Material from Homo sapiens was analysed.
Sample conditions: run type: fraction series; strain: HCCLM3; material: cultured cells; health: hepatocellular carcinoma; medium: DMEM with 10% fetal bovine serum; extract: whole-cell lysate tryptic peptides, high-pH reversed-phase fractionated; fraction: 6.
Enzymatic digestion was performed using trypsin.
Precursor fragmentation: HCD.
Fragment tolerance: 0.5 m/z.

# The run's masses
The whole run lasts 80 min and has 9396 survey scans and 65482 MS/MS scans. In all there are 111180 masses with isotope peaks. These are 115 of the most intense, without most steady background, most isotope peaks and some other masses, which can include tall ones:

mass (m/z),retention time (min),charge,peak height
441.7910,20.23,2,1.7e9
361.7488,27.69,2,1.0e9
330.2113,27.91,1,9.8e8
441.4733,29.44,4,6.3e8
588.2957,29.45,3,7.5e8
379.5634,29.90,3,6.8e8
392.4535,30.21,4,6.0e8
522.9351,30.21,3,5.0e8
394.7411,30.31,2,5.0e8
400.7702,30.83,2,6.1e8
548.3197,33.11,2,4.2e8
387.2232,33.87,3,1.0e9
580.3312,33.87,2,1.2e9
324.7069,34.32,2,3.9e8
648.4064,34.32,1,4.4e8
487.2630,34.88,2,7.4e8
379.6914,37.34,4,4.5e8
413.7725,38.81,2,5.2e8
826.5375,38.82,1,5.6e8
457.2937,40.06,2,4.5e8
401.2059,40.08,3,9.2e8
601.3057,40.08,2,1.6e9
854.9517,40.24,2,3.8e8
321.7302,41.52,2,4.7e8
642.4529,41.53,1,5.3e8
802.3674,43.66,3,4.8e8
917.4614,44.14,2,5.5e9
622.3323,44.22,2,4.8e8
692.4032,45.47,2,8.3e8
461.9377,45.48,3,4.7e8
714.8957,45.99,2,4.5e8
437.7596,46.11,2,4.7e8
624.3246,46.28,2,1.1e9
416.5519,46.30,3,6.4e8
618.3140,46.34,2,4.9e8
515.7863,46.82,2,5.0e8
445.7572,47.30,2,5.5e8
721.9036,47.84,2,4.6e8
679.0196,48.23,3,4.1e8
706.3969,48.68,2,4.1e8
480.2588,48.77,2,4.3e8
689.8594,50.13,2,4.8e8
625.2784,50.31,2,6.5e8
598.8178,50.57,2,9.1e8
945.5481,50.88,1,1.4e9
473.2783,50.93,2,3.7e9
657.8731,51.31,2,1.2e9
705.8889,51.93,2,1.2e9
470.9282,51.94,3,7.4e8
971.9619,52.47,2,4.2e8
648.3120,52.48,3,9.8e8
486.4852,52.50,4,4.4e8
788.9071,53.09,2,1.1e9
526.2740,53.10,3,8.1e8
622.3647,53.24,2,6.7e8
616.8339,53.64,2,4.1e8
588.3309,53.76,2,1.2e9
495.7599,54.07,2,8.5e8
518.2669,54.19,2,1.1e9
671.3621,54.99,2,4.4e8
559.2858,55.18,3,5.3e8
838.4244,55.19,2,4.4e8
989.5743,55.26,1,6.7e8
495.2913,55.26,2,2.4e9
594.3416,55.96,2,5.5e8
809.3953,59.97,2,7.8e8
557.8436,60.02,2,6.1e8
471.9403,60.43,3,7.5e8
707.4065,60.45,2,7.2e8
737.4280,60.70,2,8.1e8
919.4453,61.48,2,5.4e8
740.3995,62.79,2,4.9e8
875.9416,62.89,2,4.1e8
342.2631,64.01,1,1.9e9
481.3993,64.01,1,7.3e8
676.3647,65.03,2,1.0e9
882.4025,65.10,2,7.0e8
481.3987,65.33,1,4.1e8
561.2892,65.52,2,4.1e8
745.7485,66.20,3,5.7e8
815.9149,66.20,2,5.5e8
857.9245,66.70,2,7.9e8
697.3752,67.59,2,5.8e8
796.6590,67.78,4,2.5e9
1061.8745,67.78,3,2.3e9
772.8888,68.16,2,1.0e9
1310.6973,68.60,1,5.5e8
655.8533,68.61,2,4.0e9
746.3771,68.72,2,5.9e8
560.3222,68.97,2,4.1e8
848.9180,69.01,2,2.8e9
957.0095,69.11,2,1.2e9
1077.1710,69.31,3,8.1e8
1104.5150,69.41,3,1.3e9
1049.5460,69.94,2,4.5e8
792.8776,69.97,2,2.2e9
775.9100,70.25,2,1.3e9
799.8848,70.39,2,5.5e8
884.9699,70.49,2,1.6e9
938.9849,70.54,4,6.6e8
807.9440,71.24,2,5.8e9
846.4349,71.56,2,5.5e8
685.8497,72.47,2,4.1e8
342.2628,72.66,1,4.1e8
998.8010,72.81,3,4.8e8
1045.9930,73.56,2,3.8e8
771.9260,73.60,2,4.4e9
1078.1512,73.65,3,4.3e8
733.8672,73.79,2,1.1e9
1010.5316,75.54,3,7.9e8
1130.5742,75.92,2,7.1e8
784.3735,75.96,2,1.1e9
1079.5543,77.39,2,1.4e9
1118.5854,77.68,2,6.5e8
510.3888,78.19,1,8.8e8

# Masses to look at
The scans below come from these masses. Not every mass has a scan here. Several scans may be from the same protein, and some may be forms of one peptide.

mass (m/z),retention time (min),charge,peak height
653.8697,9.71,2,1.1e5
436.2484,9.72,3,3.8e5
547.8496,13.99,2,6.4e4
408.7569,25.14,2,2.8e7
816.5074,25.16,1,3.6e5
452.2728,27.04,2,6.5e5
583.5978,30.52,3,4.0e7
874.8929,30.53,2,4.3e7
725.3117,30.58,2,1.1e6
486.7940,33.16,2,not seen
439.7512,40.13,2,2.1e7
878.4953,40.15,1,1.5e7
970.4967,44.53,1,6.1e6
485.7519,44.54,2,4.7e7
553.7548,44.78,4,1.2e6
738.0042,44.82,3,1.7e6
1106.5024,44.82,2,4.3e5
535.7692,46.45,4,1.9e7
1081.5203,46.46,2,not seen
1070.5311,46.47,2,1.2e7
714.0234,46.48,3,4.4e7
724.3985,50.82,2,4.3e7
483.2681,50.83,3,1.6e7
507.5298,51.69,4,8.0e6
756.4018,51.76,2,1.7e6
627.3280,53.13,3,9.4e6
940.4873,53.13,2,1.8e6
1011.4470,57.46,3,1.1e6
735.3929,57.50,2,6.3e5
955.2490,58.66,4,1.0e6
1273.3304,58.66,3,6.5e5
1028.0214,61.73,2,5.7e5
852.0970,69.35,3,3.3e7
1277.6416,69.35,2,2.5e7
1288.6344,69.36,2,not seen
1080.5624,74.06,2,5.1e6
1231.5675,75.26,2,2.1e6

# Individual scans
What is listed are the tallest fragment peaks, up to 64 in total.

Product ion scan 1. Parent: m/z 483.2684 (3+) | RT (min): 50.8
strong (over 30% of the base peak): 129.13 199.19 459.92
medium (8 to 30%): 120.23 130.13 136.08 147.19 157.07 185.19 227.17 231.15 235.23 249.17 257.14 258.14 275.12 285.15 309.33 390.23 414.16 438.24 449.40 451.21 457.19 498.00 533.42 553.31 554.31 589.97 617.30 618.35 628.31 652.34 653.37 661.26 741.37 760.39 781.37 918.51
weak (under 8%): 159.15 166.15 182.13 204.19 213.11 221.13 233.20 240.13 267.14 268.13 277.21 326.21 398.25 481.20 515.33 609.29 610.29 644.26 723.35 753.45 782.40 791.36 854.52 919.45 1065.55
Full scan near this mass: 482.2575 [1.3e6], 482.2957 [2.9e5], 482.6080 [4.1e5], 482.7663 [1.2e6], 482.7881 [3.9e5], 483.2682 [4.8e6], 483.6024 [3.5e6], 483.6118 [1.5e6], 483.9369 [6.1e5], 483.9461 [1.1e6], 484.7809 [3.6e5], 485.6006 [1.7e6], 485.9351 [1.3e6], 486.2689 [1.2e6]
Rank 1: GVILFHETLYQK (99%)
Marked peaks: 129.13 (a2 or y1-H2O) | 136.08 (imm Y) | 147.19 (y1) | 157.07 (b2) | 257.14 (y2-H2O) | 258.14 (y2-NH3) | 275.12 (y2) | 438.24 (y3) | 449.40 (b8(2+)) | 459.92 (y7(2+)) | 533.42 (y8(2+)) | 589.97 (y9(2+)) | 652.34 (y5) | 781.37 (y6) | 782.40 (y6+i) | 918.51 (y7) | 919.45 (y7+i) | 1065.55 (y8)

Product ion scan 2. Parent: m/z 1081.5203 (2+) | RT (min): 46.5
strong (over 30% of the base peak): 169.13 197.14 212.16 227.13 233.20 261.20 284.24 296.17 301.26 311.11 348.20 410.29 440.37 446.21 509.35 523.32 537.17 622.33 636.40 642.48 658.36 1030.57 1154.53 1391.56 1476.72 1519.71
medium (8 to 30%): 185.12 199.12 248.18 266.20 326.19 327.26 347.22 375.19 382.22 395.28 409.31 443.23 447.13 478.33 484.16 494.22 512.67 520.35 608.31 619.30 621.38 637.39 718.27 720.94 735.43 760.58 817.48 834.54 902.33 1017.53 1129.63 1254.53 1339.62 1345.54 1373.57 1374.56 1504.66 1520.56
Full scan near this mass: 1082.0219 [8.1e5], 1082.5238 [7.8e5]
Rank 1: no confident match

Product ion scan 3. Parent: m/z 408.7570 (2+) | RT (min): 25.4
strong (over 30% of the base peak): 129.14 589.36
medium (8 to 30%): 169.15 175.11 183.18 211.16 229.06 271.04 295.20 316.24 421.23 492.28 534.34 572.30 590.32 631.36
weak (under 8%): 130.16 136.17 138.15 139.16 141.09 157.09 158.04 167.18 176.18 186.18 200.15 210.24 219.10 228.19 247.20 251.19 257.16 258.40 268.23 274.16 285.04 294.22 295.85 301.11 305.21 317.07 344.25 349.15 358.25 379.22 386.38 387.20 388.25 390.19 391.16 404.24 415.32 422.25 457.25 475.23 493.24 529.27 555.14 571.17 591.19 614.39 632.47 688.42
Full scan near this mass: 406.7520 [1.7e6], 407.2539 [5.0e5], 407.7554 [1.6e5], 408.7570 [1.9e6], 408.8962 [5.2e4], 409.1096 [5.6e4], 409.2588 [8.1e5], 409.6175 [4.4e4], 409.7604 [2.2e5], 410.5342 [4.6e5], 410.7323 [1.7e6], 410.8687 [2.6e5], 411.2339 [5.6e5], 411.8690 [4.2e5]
Rank 1: KVPAFVR (99%)
Marked peaks: 158.04 (y1-NH3) | 175.11 (y1) | 210.24 (b2-H2O) | 211.16 (b2-NH3) | 228.19 (b2) | 257.16 (y2-NH3) | 274.16 (y2) | 295.20 (y5(2+)) | 404.24 (y3-NH3) | 421.23 (y3) | 422.25 (y3+i) | 492.28 (y4) | 493.24 (y4+i) | 572.30 (y5-NH3) | 589.36 (y5) | 590.32 (y5+i) | 614.39 (a6) | 688.42 (y6)

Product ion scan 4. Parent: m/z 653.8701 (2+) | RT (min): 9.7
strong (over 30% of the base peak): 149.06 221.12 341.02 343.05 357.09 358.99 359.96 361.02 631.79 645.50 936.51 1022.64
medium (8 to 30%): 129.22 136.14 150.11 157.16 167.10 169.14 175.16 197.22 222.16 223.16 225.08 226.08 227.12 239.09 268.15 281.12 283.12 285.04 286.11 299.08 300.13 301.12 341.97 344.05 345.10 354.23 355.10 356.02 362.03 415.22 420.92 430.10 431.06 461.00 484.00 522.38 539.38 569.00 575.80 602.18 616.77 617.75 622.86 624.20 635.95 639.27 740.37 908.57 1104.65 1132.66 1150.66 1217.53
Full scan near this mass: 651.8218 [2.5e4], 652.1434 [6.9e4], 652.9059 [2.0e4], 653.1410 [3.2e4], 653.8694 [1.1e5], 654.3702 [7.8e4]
Rank 1: RKPNAGGSPAPVR (99%)
Marked peaks: 129.22 (a1) | 157.16 (y1-H2O) | 175.16 (y1) | 268.15 (b2-NH3) | 285.04 (b2) | 354.23 (a3 or y3-NH3) | 522.38 (y5-NH3) | 539.38 (y5) | 575.80 (y12(2+)) | 624.20 (b6) | 740.37 (y8) | 908.57 (y10-NH3 or a10) | 936.51 (b10) | 1022.64 (y11) | 1132.66 (b12) | 1150.66 (y12)

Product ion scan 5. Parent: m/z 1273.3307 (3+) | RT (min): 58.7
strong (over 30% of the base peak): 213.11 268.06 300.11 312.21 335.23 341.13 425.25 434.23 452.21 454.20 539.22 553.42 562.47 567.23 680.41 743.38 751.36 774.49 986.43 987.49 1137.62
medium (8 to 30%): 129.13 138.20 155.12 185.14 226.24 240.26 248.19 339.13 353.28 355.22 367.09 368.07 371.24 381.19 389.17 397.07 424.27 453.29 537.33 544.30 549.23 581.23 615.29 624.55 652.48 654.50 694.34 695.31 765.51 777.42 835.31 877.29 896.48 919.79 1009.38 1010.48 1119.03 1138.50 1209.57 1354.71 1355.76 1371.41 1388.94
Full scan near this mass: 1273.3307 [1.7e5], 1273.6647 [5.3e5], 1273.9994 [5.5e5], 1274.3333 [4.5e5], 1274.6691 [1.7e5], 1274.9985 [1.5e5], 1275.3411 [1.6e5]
Rank 1: SPDPGILAYKPGSESVHTVDKPTSPSAIPDVLQVSTK (90%)
Marked peaks: 129.13 (y1-H2O) | 185.14 (b2) | 248.19 (y2) | 300.11 (b3) | 335.23 (y3) | 397.07 (b4) | 434.23 (y4) | 454.20 (b5) | 544.30 (y5-H2O) | 549.23 (b6-H2O) | 562.47 (y5) | 567.23 (b6) | 680.41 (b7) | 695.31 (y20(3+)) | 751.36 (b8) | 774.49 (y7) | 896.48 (b9-H2O) | 986.43 (y9) | 987.49 (y9+i) | 1354.71 (y13) | 1355.76 (y13+i) | 1388.94 (y27(2+))

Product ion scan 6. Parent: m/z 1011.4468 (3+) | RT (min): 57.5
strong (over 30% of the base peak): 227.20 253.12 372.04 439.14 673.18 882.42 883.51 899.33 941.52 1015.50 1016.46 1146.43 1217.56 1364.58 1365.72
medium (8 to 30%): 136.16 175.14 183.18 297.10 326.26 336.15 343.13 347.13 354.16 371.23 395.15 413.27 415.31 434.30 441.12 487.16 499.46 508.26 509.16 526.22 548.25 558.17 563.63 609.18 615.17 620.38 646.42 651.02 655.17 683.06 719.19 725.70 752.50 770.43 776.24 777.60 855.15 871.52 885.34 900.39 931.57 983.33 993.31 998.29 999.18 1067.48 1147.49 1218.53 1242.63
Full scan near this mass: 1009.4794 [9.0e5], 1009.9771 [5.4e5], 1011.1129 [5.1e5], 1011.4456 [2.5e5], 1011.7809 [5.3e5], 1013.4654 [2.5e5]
Rank 1: DSENKGASSPDM(ox)EPSYGGGLFDMVKGGAGR (40%); something else (60%)
Marked peaks: 136.16 (imm Y) | 175.14 (y1) | 395.15 (b8(2+)) | 439.14 (b9(2+)) | 487.16 (b10(2+)) | 683.06 (b13(2+)) | 885.34 (b17(2+)) | 899.33 (y18(2+)) | 998.29 (b20(2+)) | 1217.56 (b12-H2O) | 1218.53 (b12-H2O+i) | 1364.58 (b13)

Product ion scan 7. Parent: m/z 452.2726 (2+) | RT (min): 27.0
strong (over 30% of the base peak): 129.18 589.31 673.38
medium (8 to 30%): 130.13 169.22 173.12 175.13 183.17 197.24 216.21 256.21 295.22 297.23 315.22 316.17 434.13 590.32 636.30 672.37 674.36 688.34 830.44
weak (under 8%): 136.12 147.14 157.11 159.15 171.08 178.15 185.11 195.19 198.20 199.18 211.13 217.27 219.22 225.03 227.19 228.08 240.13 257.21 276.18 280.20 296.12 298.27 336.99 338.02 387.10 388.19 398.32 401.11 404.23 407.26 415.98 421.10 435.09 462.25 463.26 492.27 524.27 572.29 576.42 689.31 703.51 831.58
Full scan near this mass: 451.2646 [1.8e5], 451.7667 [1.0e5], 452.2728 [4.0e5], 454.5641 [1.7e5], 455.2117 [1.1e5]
Compared with scan 3, the neutral mass is about 87.03 Da heavier. Recurring here: scan 3's y1, y4, y5, y5(2+) and y6. Shifted by that mass: that scan's b2 to 315.22 (b3 here).
Rank 1: SKVPAFVR (99%)
Marked peaks: 157.11 (y1-H2O) | 175.13 (y1) | 199.18 (b2-NH3) | 216.21 (b2) | 256.21 (y2-H2O) | 295.22 (y5(2+)) | 297.23 (b3-H2O) | 315.22 (b3) | 404.23 (y3-NH3) | 492.27 (y4) | 572.29 (y5-NH3) | 589.31 (y5) | 590.32 (y5+i) | 688.34 (y6) | 689.31 (y6+i)

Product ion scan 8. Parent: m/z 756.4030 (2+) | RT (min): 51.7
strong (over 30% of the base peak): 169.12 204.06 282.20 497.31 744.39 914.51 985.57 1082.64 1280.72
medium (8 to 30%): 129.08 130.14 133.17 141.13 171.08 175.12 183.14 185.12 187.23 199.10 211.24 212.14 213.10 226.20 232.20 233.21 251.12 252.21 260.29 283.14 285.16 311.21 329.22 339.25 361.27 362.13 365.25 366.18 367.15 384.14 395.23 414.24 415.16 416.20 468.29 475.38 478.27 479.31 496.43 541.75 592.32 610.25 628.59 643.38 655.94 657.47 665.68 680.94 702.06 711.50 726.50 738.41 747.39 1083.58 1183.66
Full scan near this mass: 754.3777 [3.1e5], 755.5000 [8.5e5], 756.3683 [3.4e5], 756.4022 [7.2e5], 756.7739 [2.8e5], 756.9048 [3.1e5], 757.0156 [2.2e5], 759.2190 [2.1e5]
Rank 1: C(cam)APTPAGLSLQLQR (99%)
Marked peaks: 133.17 (a1) | 175.12 (y1) | 204.06 (a2) | 232.20 (b2) | 285.16 (y2-H2O) | 311.21 (b3-H2O) | 329.22 (b3) | 416.20 (y3) | 592.32 (y11(2+)) | 657.47 (y5) | 744.39 (y6) | 747.39 (parent-H2O(2+)) | 914.51 (y8) | 985.57 (y9) | 1082.64 (y10) | 1083.58 (y10+i) | 1183.66 (y11) | 1280.72 (y12)

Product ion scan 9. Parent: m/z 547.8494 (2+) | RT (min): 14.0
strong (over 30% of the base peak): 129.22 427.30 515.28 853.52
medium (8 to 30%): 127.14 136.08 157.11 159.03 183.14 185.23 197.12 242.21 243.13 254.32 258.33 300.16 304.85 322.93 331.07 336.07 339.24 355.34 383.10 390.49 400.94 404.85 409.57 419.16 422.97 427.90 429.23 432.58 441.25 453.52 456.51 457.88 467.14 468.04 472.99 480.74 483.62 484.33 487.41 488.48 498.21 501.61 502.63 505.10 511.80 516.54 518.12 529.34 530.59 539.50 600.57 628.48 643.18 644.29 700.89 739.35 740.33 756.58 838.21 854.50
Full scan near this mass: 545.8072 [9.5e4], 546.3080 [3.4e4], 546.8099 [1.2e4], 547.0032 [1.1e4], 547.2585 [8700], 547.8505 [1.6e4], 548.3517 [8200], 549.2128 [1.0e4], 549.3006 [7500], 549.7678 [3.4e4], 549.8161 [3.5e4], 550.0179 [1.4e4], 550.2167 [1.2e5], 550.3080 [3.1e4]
Rank 1: KIPLKPSPSK (99%)
Marked peaks: 129.22 (y1-H2O) | 242.21 (b2) | 258.33 (y5(2+)) | 339.24 (b3) | 427.30 (y8(2+)) | 515.28 (y5) | 756.58 (y7) | 853.52 (y8) | 854.50 (y8+i)

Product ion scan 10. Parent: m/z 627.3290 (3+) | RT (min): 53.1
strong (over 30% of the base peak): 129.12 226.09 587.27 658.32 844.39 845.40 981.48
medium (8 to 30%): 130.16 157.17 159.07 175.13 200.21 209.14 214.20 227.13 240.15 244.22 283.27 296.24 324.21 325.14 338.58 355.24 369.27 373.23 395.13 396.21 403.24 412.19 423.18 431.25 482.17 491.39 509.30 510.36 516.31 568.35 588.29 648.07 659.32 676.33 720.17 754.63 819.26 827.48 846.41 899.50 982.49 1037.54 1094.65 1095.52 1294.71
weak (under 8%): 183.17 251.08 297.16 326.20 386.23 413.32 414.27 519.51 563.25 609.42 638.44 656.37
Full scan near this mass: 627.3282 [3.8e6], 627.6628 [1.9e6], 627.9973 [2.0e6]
Rank 1: DKENVSLLHWAAINNR (99%)
Marked peaks: 157.17 (y1-H2O) | 159.07 (imm W) | 175.13 (y1) | 226.09 (b2-H2O) | 244.22 (b2 or b4(2+)) | 355.24 (b3-H2O) | 373.23 (b3) | 386.23 (y3-NH3) | 403.24 (y3) | 491.39 (y8(2+)) | 516.31 (y4) | 568.35 (b5-H2O) | 587.27 (y5) | 588.29 (y5+i) | 638.44 (b11-H2O(2+)) | 648.07 (y11(2+)) | 656.37 (b6-NH3) | 658.32 (y6) | 659.32 (y6+i) | 754.63 (y13(2+)) | 819.26 (y14(2+)) | 827.48 (y7-NH3) | 844.39 (y7) | 845.40 (y7+i) | 899.50 (b8) | 981.48 (y8) | 982.49 (y8+i) | 1094.65 (y9) | 1095.52 (y9+i) | 1294.71 (y11)

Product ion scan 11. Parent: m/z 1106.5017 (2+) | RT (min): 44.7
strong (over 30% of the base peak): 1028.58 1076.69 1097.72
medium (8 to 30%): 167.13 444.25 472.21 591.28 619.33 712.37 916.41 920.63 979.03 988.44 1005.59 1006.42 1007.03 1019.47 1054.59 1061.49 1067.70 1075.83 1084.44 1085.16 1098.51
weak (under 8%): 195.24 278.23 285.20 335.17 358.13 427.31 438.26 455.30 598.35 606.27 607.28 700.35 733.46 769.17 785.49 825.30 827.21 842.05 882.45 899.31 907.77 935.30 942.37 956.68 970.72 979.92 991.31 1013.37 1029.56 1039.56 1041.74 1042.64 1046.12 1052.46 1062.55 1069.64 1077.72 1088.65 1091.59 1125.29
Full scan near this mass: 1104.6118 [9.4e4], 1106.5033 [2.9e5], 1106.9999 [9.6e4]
Rank 1: NYGHFPGINSHYLGGC(cam)QYK (90%)
Marked peaks: 278.23 (b2) | 335.17 (b3) | 438.26 (y3) | 444.25 (a4) | 455.30 (b4-NH3) | 472.21 (b4) | 591.28 (a5) | 598.35 (y4) | 619.33 (b5) | 712.37 (y6) | 825.30 (y7) | 988.44 (y8) | 1069.64 (b10-H2O) | 1097.72 (parent-H2O(2+))

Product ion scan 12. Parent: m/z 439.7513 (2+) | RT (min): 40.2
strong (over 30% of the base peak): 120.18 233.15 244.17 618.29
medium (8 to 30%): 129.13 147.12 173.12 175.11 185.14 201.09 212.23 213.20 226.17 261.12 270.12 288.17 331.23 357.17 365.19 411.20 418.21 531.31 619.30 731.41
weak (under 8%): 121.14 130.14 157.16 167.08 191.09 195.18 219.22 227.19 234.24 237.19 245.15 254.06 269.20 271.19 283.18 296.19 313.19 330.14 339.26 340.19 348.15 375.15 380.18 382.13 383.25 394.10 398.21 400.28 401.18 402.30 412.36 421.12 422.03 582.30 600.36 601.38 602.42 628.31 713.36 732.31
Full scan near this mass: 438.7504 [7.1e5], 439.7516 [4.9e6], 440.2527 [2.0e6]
Rank 1: FLSISSPK (99%)
Marked peaks: 129.13 (y1-H2O) | 147.12 (y1) | 226.17 (y2-H2O) | 233.15 (a2) | 244.17 (y2) | 261.12 (b2) | 313.19 (y3-H2O) | 330.14 (b3-H2O) | 331.23 (y3) | 348.15 (b3) | 357.17 (y7-H2O(2+)) | 400.28 (y4-H2O) | 418.21 (y4) | 531.31 (y5) | 600.36 (y6-H2O) | 618.29 (y6) | 619.30 (y6+i) | 713.36 (y7-H2O) | 731.41 (y7)

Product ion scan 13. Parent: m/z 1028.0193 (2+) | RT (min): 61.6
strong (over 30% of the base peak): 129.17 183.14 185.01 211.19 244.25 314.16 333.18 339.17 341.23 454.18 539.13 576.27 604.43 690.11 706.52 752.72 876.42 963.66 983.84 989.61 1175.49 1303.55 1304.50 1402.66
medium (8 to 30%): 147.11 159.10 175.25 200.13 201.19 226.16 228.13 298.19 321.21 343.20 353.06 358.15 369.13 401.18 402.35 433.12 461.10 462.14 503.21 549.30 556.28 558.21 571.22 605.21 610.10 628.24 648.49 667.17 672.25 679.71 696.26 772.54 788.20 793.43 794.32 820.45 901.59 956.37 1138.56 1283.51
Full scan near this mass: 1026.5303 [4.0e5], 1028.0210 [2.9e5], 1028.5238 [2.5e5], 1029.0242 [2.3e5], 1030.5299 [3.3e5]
Rank 1: AKPIQDVQWLWNQDASR (98%)
Marked peaks: 159.10 (imm W) | 175.25 (y1) | 183.14 (b2-NH3) | 200.13 (b2) | 333.18 (y3) | 558.21 (y5-H2O) | 576.27 (y5) | 672.25 (y6-H2O) | 690.11 (y6) | 876.42 (y7) | 989.61 (y8) | 1175.49 (y9) | 1303.55 (y10) | 1304.50 (y10+i) | 1402.66 (y11)

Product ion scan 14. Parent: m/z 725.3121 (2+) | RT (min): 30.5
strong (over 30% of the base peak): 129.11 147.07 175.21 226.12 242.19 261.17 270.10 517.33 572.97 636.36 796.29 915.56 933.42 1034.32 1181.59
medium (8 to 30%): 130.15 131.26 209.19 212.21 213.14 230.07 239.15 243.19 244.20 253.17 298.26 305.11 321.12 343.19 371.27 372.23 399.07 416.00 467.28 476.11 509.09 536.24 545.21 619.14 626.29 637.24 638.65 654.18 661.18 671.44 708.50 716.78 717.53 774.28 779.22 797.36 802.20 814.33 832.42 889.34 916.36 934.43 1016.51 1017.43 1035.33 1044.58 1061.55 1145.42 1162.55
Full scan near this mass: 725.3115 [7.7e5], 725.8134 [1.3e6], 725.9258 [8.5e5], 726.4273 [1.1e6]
Rank 1: SSLQTHC(cam)C(cam)SQNK (99%)
Marked peaks: 129.11 (y1-H2O) | 147.07 (y1 or a2) | 175.21 (b2) | 244.20 (y2-NH3) | 261.17 (y2) | 270.10 (b3-H2O) | 371.27 (y3-H2O) | 372.23 (y3-NH3) | 416.00 (b4) | 467.28 (y7(2+)) | 476.11 (y4) | 517.33 (b5) | 636.36 (y5) | 637.24 (y5+i) | 654.18 (b6) | 779.22 (y6-NH3) | 796.29 (y6) | 814.33 (b7) | 933.42 (y7) | 934.43 (y7+i) | 1017.43 (y8-NH3) | 1034.32 (y8) | 1035.33 (y8+i) | 1061.55 (b9) | 1145.42 (y9-NH3) | 1162.55 (y9)

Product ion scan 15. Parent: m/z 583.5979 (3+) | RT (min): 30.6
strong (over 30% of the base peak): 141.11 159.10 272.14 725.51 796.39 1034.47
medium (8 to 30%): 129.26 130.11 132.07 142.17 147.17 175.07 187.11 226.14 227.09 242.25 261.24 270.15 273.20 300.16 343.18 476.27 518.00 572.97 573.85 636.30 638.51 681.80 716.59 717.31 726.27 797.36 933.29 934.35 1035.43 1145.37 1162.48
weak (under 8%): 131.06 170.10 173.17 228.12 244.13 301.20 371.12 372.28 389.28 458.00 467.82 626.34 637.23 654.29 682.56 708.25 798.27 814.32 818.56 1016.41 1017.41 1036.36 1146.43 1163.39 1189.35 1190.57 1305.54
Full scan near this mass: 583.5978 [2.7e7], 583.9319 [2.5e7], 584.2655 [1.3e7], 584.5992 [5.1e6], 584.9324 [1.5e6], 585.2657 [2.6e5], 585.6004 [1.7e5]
Relative to scan 14, the neutral mass is about 299.16 Da heavier. Recurring here: that scan's y2, y4, y5, y6, y7, y8 and y9.
Rank 1: LWSSLQTHC(cam)C(cam)SQNK (99%)
Marked peaks: 130.11 (y1-NH3) | 147.17 (y1) | 159.10 (imm W) | 244.13 (y2-NH3) | 261.24 (y2) | 272.14 (a2) | 300.16 (b2) | 389.28 (y3) | 476.27 (y4) | 518.00 (y8(2+)) | 572.97 (y9-H2O(2+)) | 636.30 (y5) | 638.51 (y10(2+)) | 681.80 (y11(2+)) | 725.51 (y12(2+)) | 796.39 (y6) | 797.36 (y6+i) | 818.56 (y13(2+)) | 933.29 (y7) | 1016.41 (y8-H2O) | 1017.41 (y8-NH3) | 1034.47 (y8) | 1035.43 (y8+i) | 1162.48 (y9) | 1163.39 (y9+i)

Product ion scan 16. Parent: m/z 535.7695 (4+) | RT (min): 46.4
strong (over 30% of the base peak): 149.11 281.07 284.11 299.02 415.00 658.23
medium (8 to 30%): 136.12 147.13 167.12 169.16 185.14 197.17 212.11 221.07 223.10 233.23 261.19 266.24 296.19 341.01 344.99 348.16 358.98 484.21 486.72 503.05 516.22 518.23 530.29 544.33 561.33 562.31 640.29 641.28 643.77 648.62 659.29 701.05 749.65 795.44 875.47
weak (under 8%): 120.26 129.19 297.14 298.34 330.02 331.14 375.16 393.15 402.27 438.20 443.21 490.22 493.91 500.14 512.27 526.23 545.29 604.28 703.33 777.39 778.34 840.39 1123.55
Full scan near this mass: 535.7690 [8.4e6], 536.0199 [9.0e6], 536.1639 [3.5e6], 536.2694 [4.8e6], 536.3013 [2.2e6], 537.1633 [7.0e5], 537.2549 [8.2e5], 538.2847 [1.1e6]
Rank 1: FLSPVVPNYDNVHPNYHK (99%)
Marked peaks: 129.19 (y1-H2O) | 136.12 (imm Y) | 147.13 (y1) | 223.10 (b4(2+)) | 233.23 (a2) | 261.19 (b2) | 266.24 (y2-H2O) | 281.07 (y4(2+)) | 284.11 (y2) | 348.16 (b3) | 526.23 (b5-H2O) | 544.33 (b5) | 545.29 (b5+i) | 561.33 (y4) | 640.29 (y5-H2O) | 643.77 (y10(2+)) | 658.23 (y5) | 659.29 (y5+i) | 701.05 (y11(2+)) | 749.65 (y12(2+)) | 777.39 (y6-H2O) | 795.44 (y6) | 1123.55 (y9)

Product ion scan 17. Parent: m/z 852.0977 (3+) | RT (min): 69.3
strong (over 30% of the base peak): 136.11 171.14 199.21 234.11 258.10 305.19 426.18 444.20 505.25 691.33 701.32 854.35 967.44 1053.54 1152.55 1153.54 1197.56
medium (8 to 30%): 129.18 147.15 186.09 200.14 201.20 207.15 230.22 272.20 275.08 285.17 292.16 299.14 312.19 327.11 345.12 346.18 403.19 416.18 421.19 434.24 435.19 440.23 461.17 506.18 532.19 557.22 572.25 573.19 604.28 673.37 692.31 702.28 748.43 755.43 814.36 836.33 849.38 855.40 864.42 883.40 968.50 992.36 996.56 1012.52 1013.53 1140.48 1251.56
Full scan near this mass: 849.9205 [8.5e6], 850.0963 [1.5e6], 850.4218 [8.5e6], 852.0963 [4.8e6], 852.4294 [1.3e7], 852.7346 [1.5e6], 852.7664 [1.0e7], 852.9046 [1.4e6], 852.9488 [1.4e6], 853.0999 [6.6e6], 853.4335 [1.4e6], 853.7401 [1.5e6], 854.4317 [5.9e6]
Rank 1: VVLPC(cam)SVQEYQVGQLYSVAEASK (99%)
Marked peaks: 136.11 (imm Y) | 147.15 (y1) | 171.14 (a2) | 199.21 (b2) | 234.11 (y2) | 305.19 (y3) | 312.19 (b3) | 416.18 (y4-H2O) | 434.24 (y4) | 505.25 (y5) | 506.18 (y5+i) | 604.28 (y6) | 673.37 (y7-H2O) | 691.33 (y7) | 692.31 (y7+i) | 755.43 (b7) | 836.33 (y15(2+) or y8-H2O) | 854.35 (y8) | 855.40 (y8+i) | 883.40 (b8) | 967.44 (y9) | 968.50 (y9+i) | 1012.52 (b9) | 1013.53 (b9+i) | 1152.55 (y11) | 1153.54 (y11+i) | 1251.56 (y12)

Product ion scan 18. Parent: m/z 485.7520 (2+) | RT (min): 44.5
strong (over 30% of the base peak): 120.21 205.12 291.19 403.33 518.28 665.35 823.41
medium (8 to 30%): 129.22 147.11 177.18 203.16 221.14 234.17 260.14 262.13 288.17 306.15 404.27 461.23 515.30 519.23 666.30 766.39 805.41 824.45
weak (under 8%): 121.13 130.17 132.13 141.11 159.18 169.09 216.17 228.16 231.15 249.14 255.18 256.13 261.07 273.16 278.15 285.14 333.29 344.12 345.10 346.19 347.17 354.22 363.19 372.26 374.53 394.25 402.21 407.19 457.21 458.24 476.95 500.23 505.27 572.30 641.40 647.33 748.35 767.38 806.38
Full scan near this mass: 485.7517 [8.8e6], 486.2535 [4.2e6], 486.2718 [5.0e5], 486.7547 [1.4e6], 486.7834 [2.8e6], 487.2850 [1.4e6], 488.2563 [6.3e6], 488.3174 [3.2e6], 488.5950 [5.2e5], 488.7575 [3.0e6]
Rank 1: FGTFGGLGSK (99%)
Marked peaks: 147.11 (y1) | 177.18 (a2) | 205.12 (b2) | 216.17 (y2-H2O) | 231.15 (y5(2+)) | 234.17 (y2) | 260.14 (y6(2+)) | 273.16 (y3-H2O) | 278.15 (a3) | 288.17 (b3-H2O) | 291.19 (y3) | 306.15 (b3) | 403.33 (y9-H2O(2+)) | 404.27 (y4) | 461.23 (y5) | 500.23 (y6-H2O) | 518.28 (y6) | 519.23 (y6+i) | 647.33 (y7-H2O) | 665.35 (y7) | 666.30 (y7+i) | 748.35 (y8-H2O) | 766.39 (y8) | 767.38 (y8+i) | 805.41 (y9-H2O) | 823.41 (y9)

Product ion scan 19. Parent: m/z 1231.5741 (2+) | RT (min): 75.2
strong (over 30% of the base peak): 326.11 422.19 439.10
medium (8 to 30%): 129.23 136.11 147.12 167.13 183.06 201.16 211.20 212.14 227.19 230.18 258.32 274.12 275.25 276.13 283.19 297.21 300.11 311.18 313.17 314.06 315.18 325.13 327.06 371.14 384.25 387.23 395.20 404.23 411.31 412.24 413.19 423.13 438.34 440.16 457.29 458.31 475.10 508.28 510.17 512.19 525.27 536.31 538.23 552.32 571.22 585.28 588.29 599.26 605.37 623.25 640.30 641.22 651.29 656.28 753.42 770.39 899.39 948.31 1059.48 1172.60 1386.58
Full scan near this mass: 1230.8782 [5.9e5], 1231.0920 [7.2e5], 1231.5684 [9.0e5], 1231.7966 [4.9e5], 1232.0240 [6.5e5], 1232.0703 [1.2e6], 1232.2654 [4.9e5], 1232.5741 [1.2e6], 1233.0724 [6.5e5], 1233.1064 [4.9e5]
Rank 1: LSNPLDIC(cam)YDVLC(cam)ENAYFQK (99%)
Marked peaks: 136.11 (imm Y) | 147.12 (y1) | 183.06 (b2-H2O) | 201.16 (b2) | 297.21 (b3-H2O) | 315.18 (b3) | 384.25 (a4) | 395.20 (b4-NH3) | 404.23 (y3-H2O) | 412.24 (b4) | 422.19 (y3) | 508.28 (b5-NH3) | 525.27 (b5) | 585.28 (y4) | 623.25 (b6-NH3) | 640.30 (b6) | 656.28 (y5) | 753.42 (b7) | 770.39 (y6) | 899.39 (y7) | 1059.48 (y8 or b9-NH3) | 1172.60 (y9) | 1386.58 (y11)

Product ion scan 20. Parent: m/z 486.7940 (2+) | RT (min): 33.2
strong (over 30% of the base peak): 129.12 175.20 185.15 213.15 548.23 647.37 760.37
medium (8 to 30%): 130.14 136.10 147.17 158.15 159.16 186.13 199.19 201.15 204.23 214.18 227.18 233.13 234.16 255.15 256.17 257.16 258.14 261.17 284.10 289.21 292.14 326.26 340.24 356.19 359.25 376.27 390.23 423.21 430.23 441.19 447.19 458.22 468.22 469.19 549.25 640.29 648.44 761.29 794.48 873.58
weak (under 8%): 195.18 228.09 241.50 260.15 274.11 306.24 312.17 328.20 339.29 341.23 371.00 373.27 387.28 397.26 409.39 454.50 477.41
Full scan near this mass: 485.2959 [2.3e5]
Rank 1: VLLVTASNR (99%)
Marked peaks: 175.20 (y1) | 185.15 (a2) | 195.18 (b2-H2O) | 213.15 (b2) | 289.21 (y2) | 326.26 (b3) | 376.27 (y3) | 397.26 (a4) | 430.23 (y4-NH3) | 447.19 (y4) | 548.23 (y5) | 549.25 (y5+i) | 647.37 (y6) | 648.44 (y6+i) | 760.37 (y7) | 761.29 (y7+i) | 873.58 (y8)

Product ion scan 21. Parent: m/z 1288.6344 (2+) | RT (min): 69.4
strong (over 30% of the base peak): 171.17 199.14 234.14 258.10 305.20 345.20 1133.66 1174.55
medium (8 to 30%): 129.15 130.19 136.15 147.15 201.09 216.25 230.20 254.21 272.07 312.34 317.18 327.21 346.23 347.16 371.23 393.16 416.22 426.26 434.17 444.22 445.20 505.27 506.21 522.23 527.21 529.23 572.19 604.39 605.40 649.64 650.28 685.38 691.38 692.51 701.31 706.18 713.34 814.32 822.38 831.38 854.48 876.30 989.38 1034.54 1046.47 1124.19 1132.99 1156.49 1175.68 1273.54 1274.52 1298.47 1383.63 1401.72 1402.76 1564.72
Rank 1: unknown

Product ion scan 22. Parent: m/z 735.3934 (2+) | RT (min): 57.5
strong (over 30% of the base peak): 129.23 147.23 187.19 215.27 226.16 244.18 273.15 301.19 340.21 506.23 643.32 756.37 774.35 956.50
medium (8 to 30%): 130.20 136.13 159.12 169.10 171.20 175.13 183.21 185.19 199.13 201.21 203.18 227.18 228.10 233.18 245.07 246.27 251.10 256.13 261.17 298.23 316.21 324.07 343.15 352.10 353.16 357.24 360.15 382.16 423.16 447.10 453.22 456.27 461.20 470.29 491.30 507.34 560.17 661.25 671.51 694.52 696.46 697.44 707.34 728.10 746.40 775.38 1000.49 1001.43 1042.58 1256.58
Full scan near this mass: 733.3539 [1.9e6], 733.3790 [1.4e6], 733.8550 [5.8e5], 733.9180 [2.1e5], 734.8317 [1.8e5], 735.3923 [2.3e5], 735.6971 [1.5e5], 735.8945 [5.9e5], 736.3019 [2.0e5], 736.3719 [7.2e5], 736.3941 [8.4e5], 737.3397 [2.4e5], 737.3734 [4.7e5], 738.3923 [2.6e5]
Rank 1: HYC(cam)VTIPEILPK (99%)
Marked peaks: 129.23 (y1-H2O) | 136.13 (imm Y) | 147.23 (y1) | 226.16 (y2-H2O) | 244.18 (y2) | 273.15 (a2) | 301.19 (b2) | 340.21 (y3-NH3 or y6-H2O(2+)) | 357.24 (y3) | 461.20 (b3) | 470.29 (y4) | 560.17 (b4) | 643.32 (b5-H2O) | 661.25 (b5) | 696.46 (y6) | 697.44 (y6+i) | 746.40 (a6) | 756.37 (b6-H2O) | 774.35 (b6) | 775.38 (b6+i) | 1000.49 (b8) | 1001.43 (b8+i)

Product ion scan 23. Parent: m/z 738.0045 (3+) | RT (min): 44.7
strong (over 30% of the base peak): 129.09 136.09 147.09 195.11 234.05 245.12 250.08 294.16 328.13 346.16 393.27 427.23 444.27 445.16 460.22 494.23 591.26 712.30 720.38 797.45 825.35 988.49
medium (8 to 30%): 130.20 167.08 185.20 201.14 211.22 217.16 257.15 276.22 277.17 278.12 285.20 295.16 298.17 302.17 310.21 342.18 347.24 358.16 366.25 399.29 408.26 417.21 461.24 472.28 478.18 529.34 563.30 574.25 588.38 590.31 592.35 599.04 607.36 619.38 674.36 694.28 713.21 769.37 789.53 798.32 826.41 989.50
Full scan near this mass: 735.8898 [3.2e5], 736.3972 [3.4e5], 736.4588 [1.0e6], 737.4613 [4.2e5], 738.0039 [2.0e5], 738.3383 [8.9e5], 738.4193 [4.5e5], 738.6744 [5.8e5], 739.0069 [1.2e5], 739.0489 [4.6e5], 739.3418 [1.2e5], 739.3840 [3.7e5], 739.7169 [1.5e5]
The same neutral mass as scan 11, in a different charge state and at about the same time. Shared peaks include that scan's b4, b5, y6, y7 and y8.
Rank 1: NYGHFPGINSHYLGGC(cam)QYK (99%)
Marked peaks: 129.09 (y1-H2O) | 136.09 (imm Y) | 147.09 (y1) | 250.08 (a2) | 310.21 (y2) | 328.13 (y5(2+)) | 472.28 (b4) | 563.30 (y9(2+)) | 619.38 (b5) | 694.28 (b12(2+) or y6-H2O) | 712.30 (y6) | 713.21 (y6+i) | 720.38 (y12(2+)) | 797.45 (y14(2+)) | 825.35 (y7) | 826.41 (y7+i) | 988.49 (y8) | 989.50 (y8+i)

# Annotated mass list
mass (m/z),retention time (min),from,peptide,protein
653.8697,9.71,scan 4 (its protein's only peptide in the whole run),RKPNAGGSPAPVR,MAP7D1 (rests on one peptide)
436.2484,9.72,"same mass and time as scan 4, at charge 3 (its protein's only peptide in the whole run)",RKPNAGGSPAPVR,MAP7D1 (rests on one peptide)
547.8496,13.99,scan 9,KIPLKPSPSK,PIP5K1A (or a close relative)
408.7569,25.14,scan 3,KVPAFVR,PITPNB
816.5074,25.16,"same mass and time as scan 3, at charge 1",KVPAFVR,PITPNB
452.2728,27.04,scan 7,SKVPAFVR,PITPNB
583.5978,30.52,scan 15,LWSSLQTHC(cam)C(cam)SQNK,CTSA
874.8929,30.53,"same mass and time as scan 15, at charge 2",LWSSLQTHC(cam)C(cam)SQNK,CTSA
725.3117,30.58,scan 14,SSLQTHC(cam)C(cam)SQNK,CTSA
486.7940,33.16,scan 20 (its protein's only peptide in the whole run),VLLVTASNR,ABTB2 (rests on one peptide)
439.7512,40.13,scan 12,FLSISSPK,AHNAK
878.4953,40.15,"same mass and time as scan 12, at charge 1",FLSISSPK,AHNAK
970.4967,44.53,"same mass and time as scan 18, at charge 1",FGTFGGLGSK,AHNAK
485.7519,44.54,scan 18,FGTFGGLGSK,AHNAK
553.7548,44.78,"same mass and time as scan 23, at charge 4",NYGHFPGINSHYLGGC(cam)QYK,PNPLA8
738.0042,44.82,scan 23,NYGHFPGINSHYLGGC(cam)QYK,PNPLA8
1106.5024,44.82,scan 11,NYGHFPGINSHYLGGC(cam)QYK,PNPLA8
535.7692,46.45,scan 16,FLSPVVPNYDNVHPNYHK,EIF3L
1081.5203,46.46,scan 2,no label,-
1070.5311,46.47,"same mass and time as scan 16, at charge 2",FLSPVVPNYDNVHPNYHK,EIF3L
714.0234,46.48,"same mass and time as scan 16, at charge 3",FLSPVVPNYDNVHPNYHK,EIF3L
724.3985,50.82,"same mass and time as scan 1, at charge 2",GVILFHETLYQK,ALDOA (or a close relative)
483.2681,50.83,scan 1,GVILFHETLYQK,ALDOA (or a close relative)
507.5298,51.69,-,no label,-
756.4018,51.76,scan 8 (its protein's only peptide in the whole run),C(cam)APTPAGLSLQLQR,DALRD3 (rests on one peptide)
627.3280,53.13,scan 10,DKENVSLLHWAAINNR,ZDHHC13
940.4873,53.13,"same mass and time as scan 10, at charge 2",DKENVSLLHWAAINNR,ZDHHC13
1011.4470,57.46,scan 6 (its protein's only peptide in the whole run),DSENKGASSPDM(ox)EPSYGGGLFDMVKGGAGR (only a guess),"DNAJC6, if the peptide is right (rests on one peptide)"
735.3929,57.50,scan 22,HYC(cam)VTIPEILPK,PIK3CA
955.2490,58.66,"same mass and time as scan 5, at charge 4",SPDPGILAYKPGSESVHTVDKPTSPSAIPDVLQVSTK,PNPLA8
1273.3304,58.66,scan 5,SPDPGILAYKPGSESVHTVDKPTSPSAIPDVLQVSTK,PNPLA8
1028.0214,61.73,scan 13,AKPIQDVQWLWNQDASR,WDR11
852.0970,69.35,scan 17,VVLPC(cam)SVQEYQVGQLYSVAEASK,PITPNB
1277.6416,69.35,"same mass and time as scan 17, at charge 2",VVLPC(cam)SVQEYQVGQLYSVAEASK,PITPNB
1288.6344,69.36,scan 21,no label,-
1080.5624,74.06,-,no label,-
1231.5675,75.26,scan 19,LSNPLDIC(cam)YDVLC(cam)ENAYFQK,WDR11

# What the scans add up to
- Scans 3, 7 and 17: 3 peptides of Phosphatidylinositol transfer protein beta isoform (PITPNB, P48739). These scans cover residues 9-31 and 66-73 of its 271 residues.
- Scans 5, 11 and 23: 2 peptides of Calcium-independent phospholipase A2-gamma (PNPLA8, Q9NP80). These scans cover residues 248-284 and 582-600 of its 782 residues.
- Scans 12 and 18: 2 peptides of Neuroblast differentiation-associated protein AHNAK (AHNAK, Q09666). These scans cover residues 3407-3414 and 5822-5831 of its 5890 residues.
- Scans 13 and 19: 2 peptides of WD repeat-containing protein 11 (WDR11, Q9BZH6). These scans cover residues 113-129 and 959-978 of its 1224 residues.
- Scans 14 and 15: 2 peptides of Lysosomal protective protein (CTSA, P10619). These scans cover residues 232-245 of its 480 residues.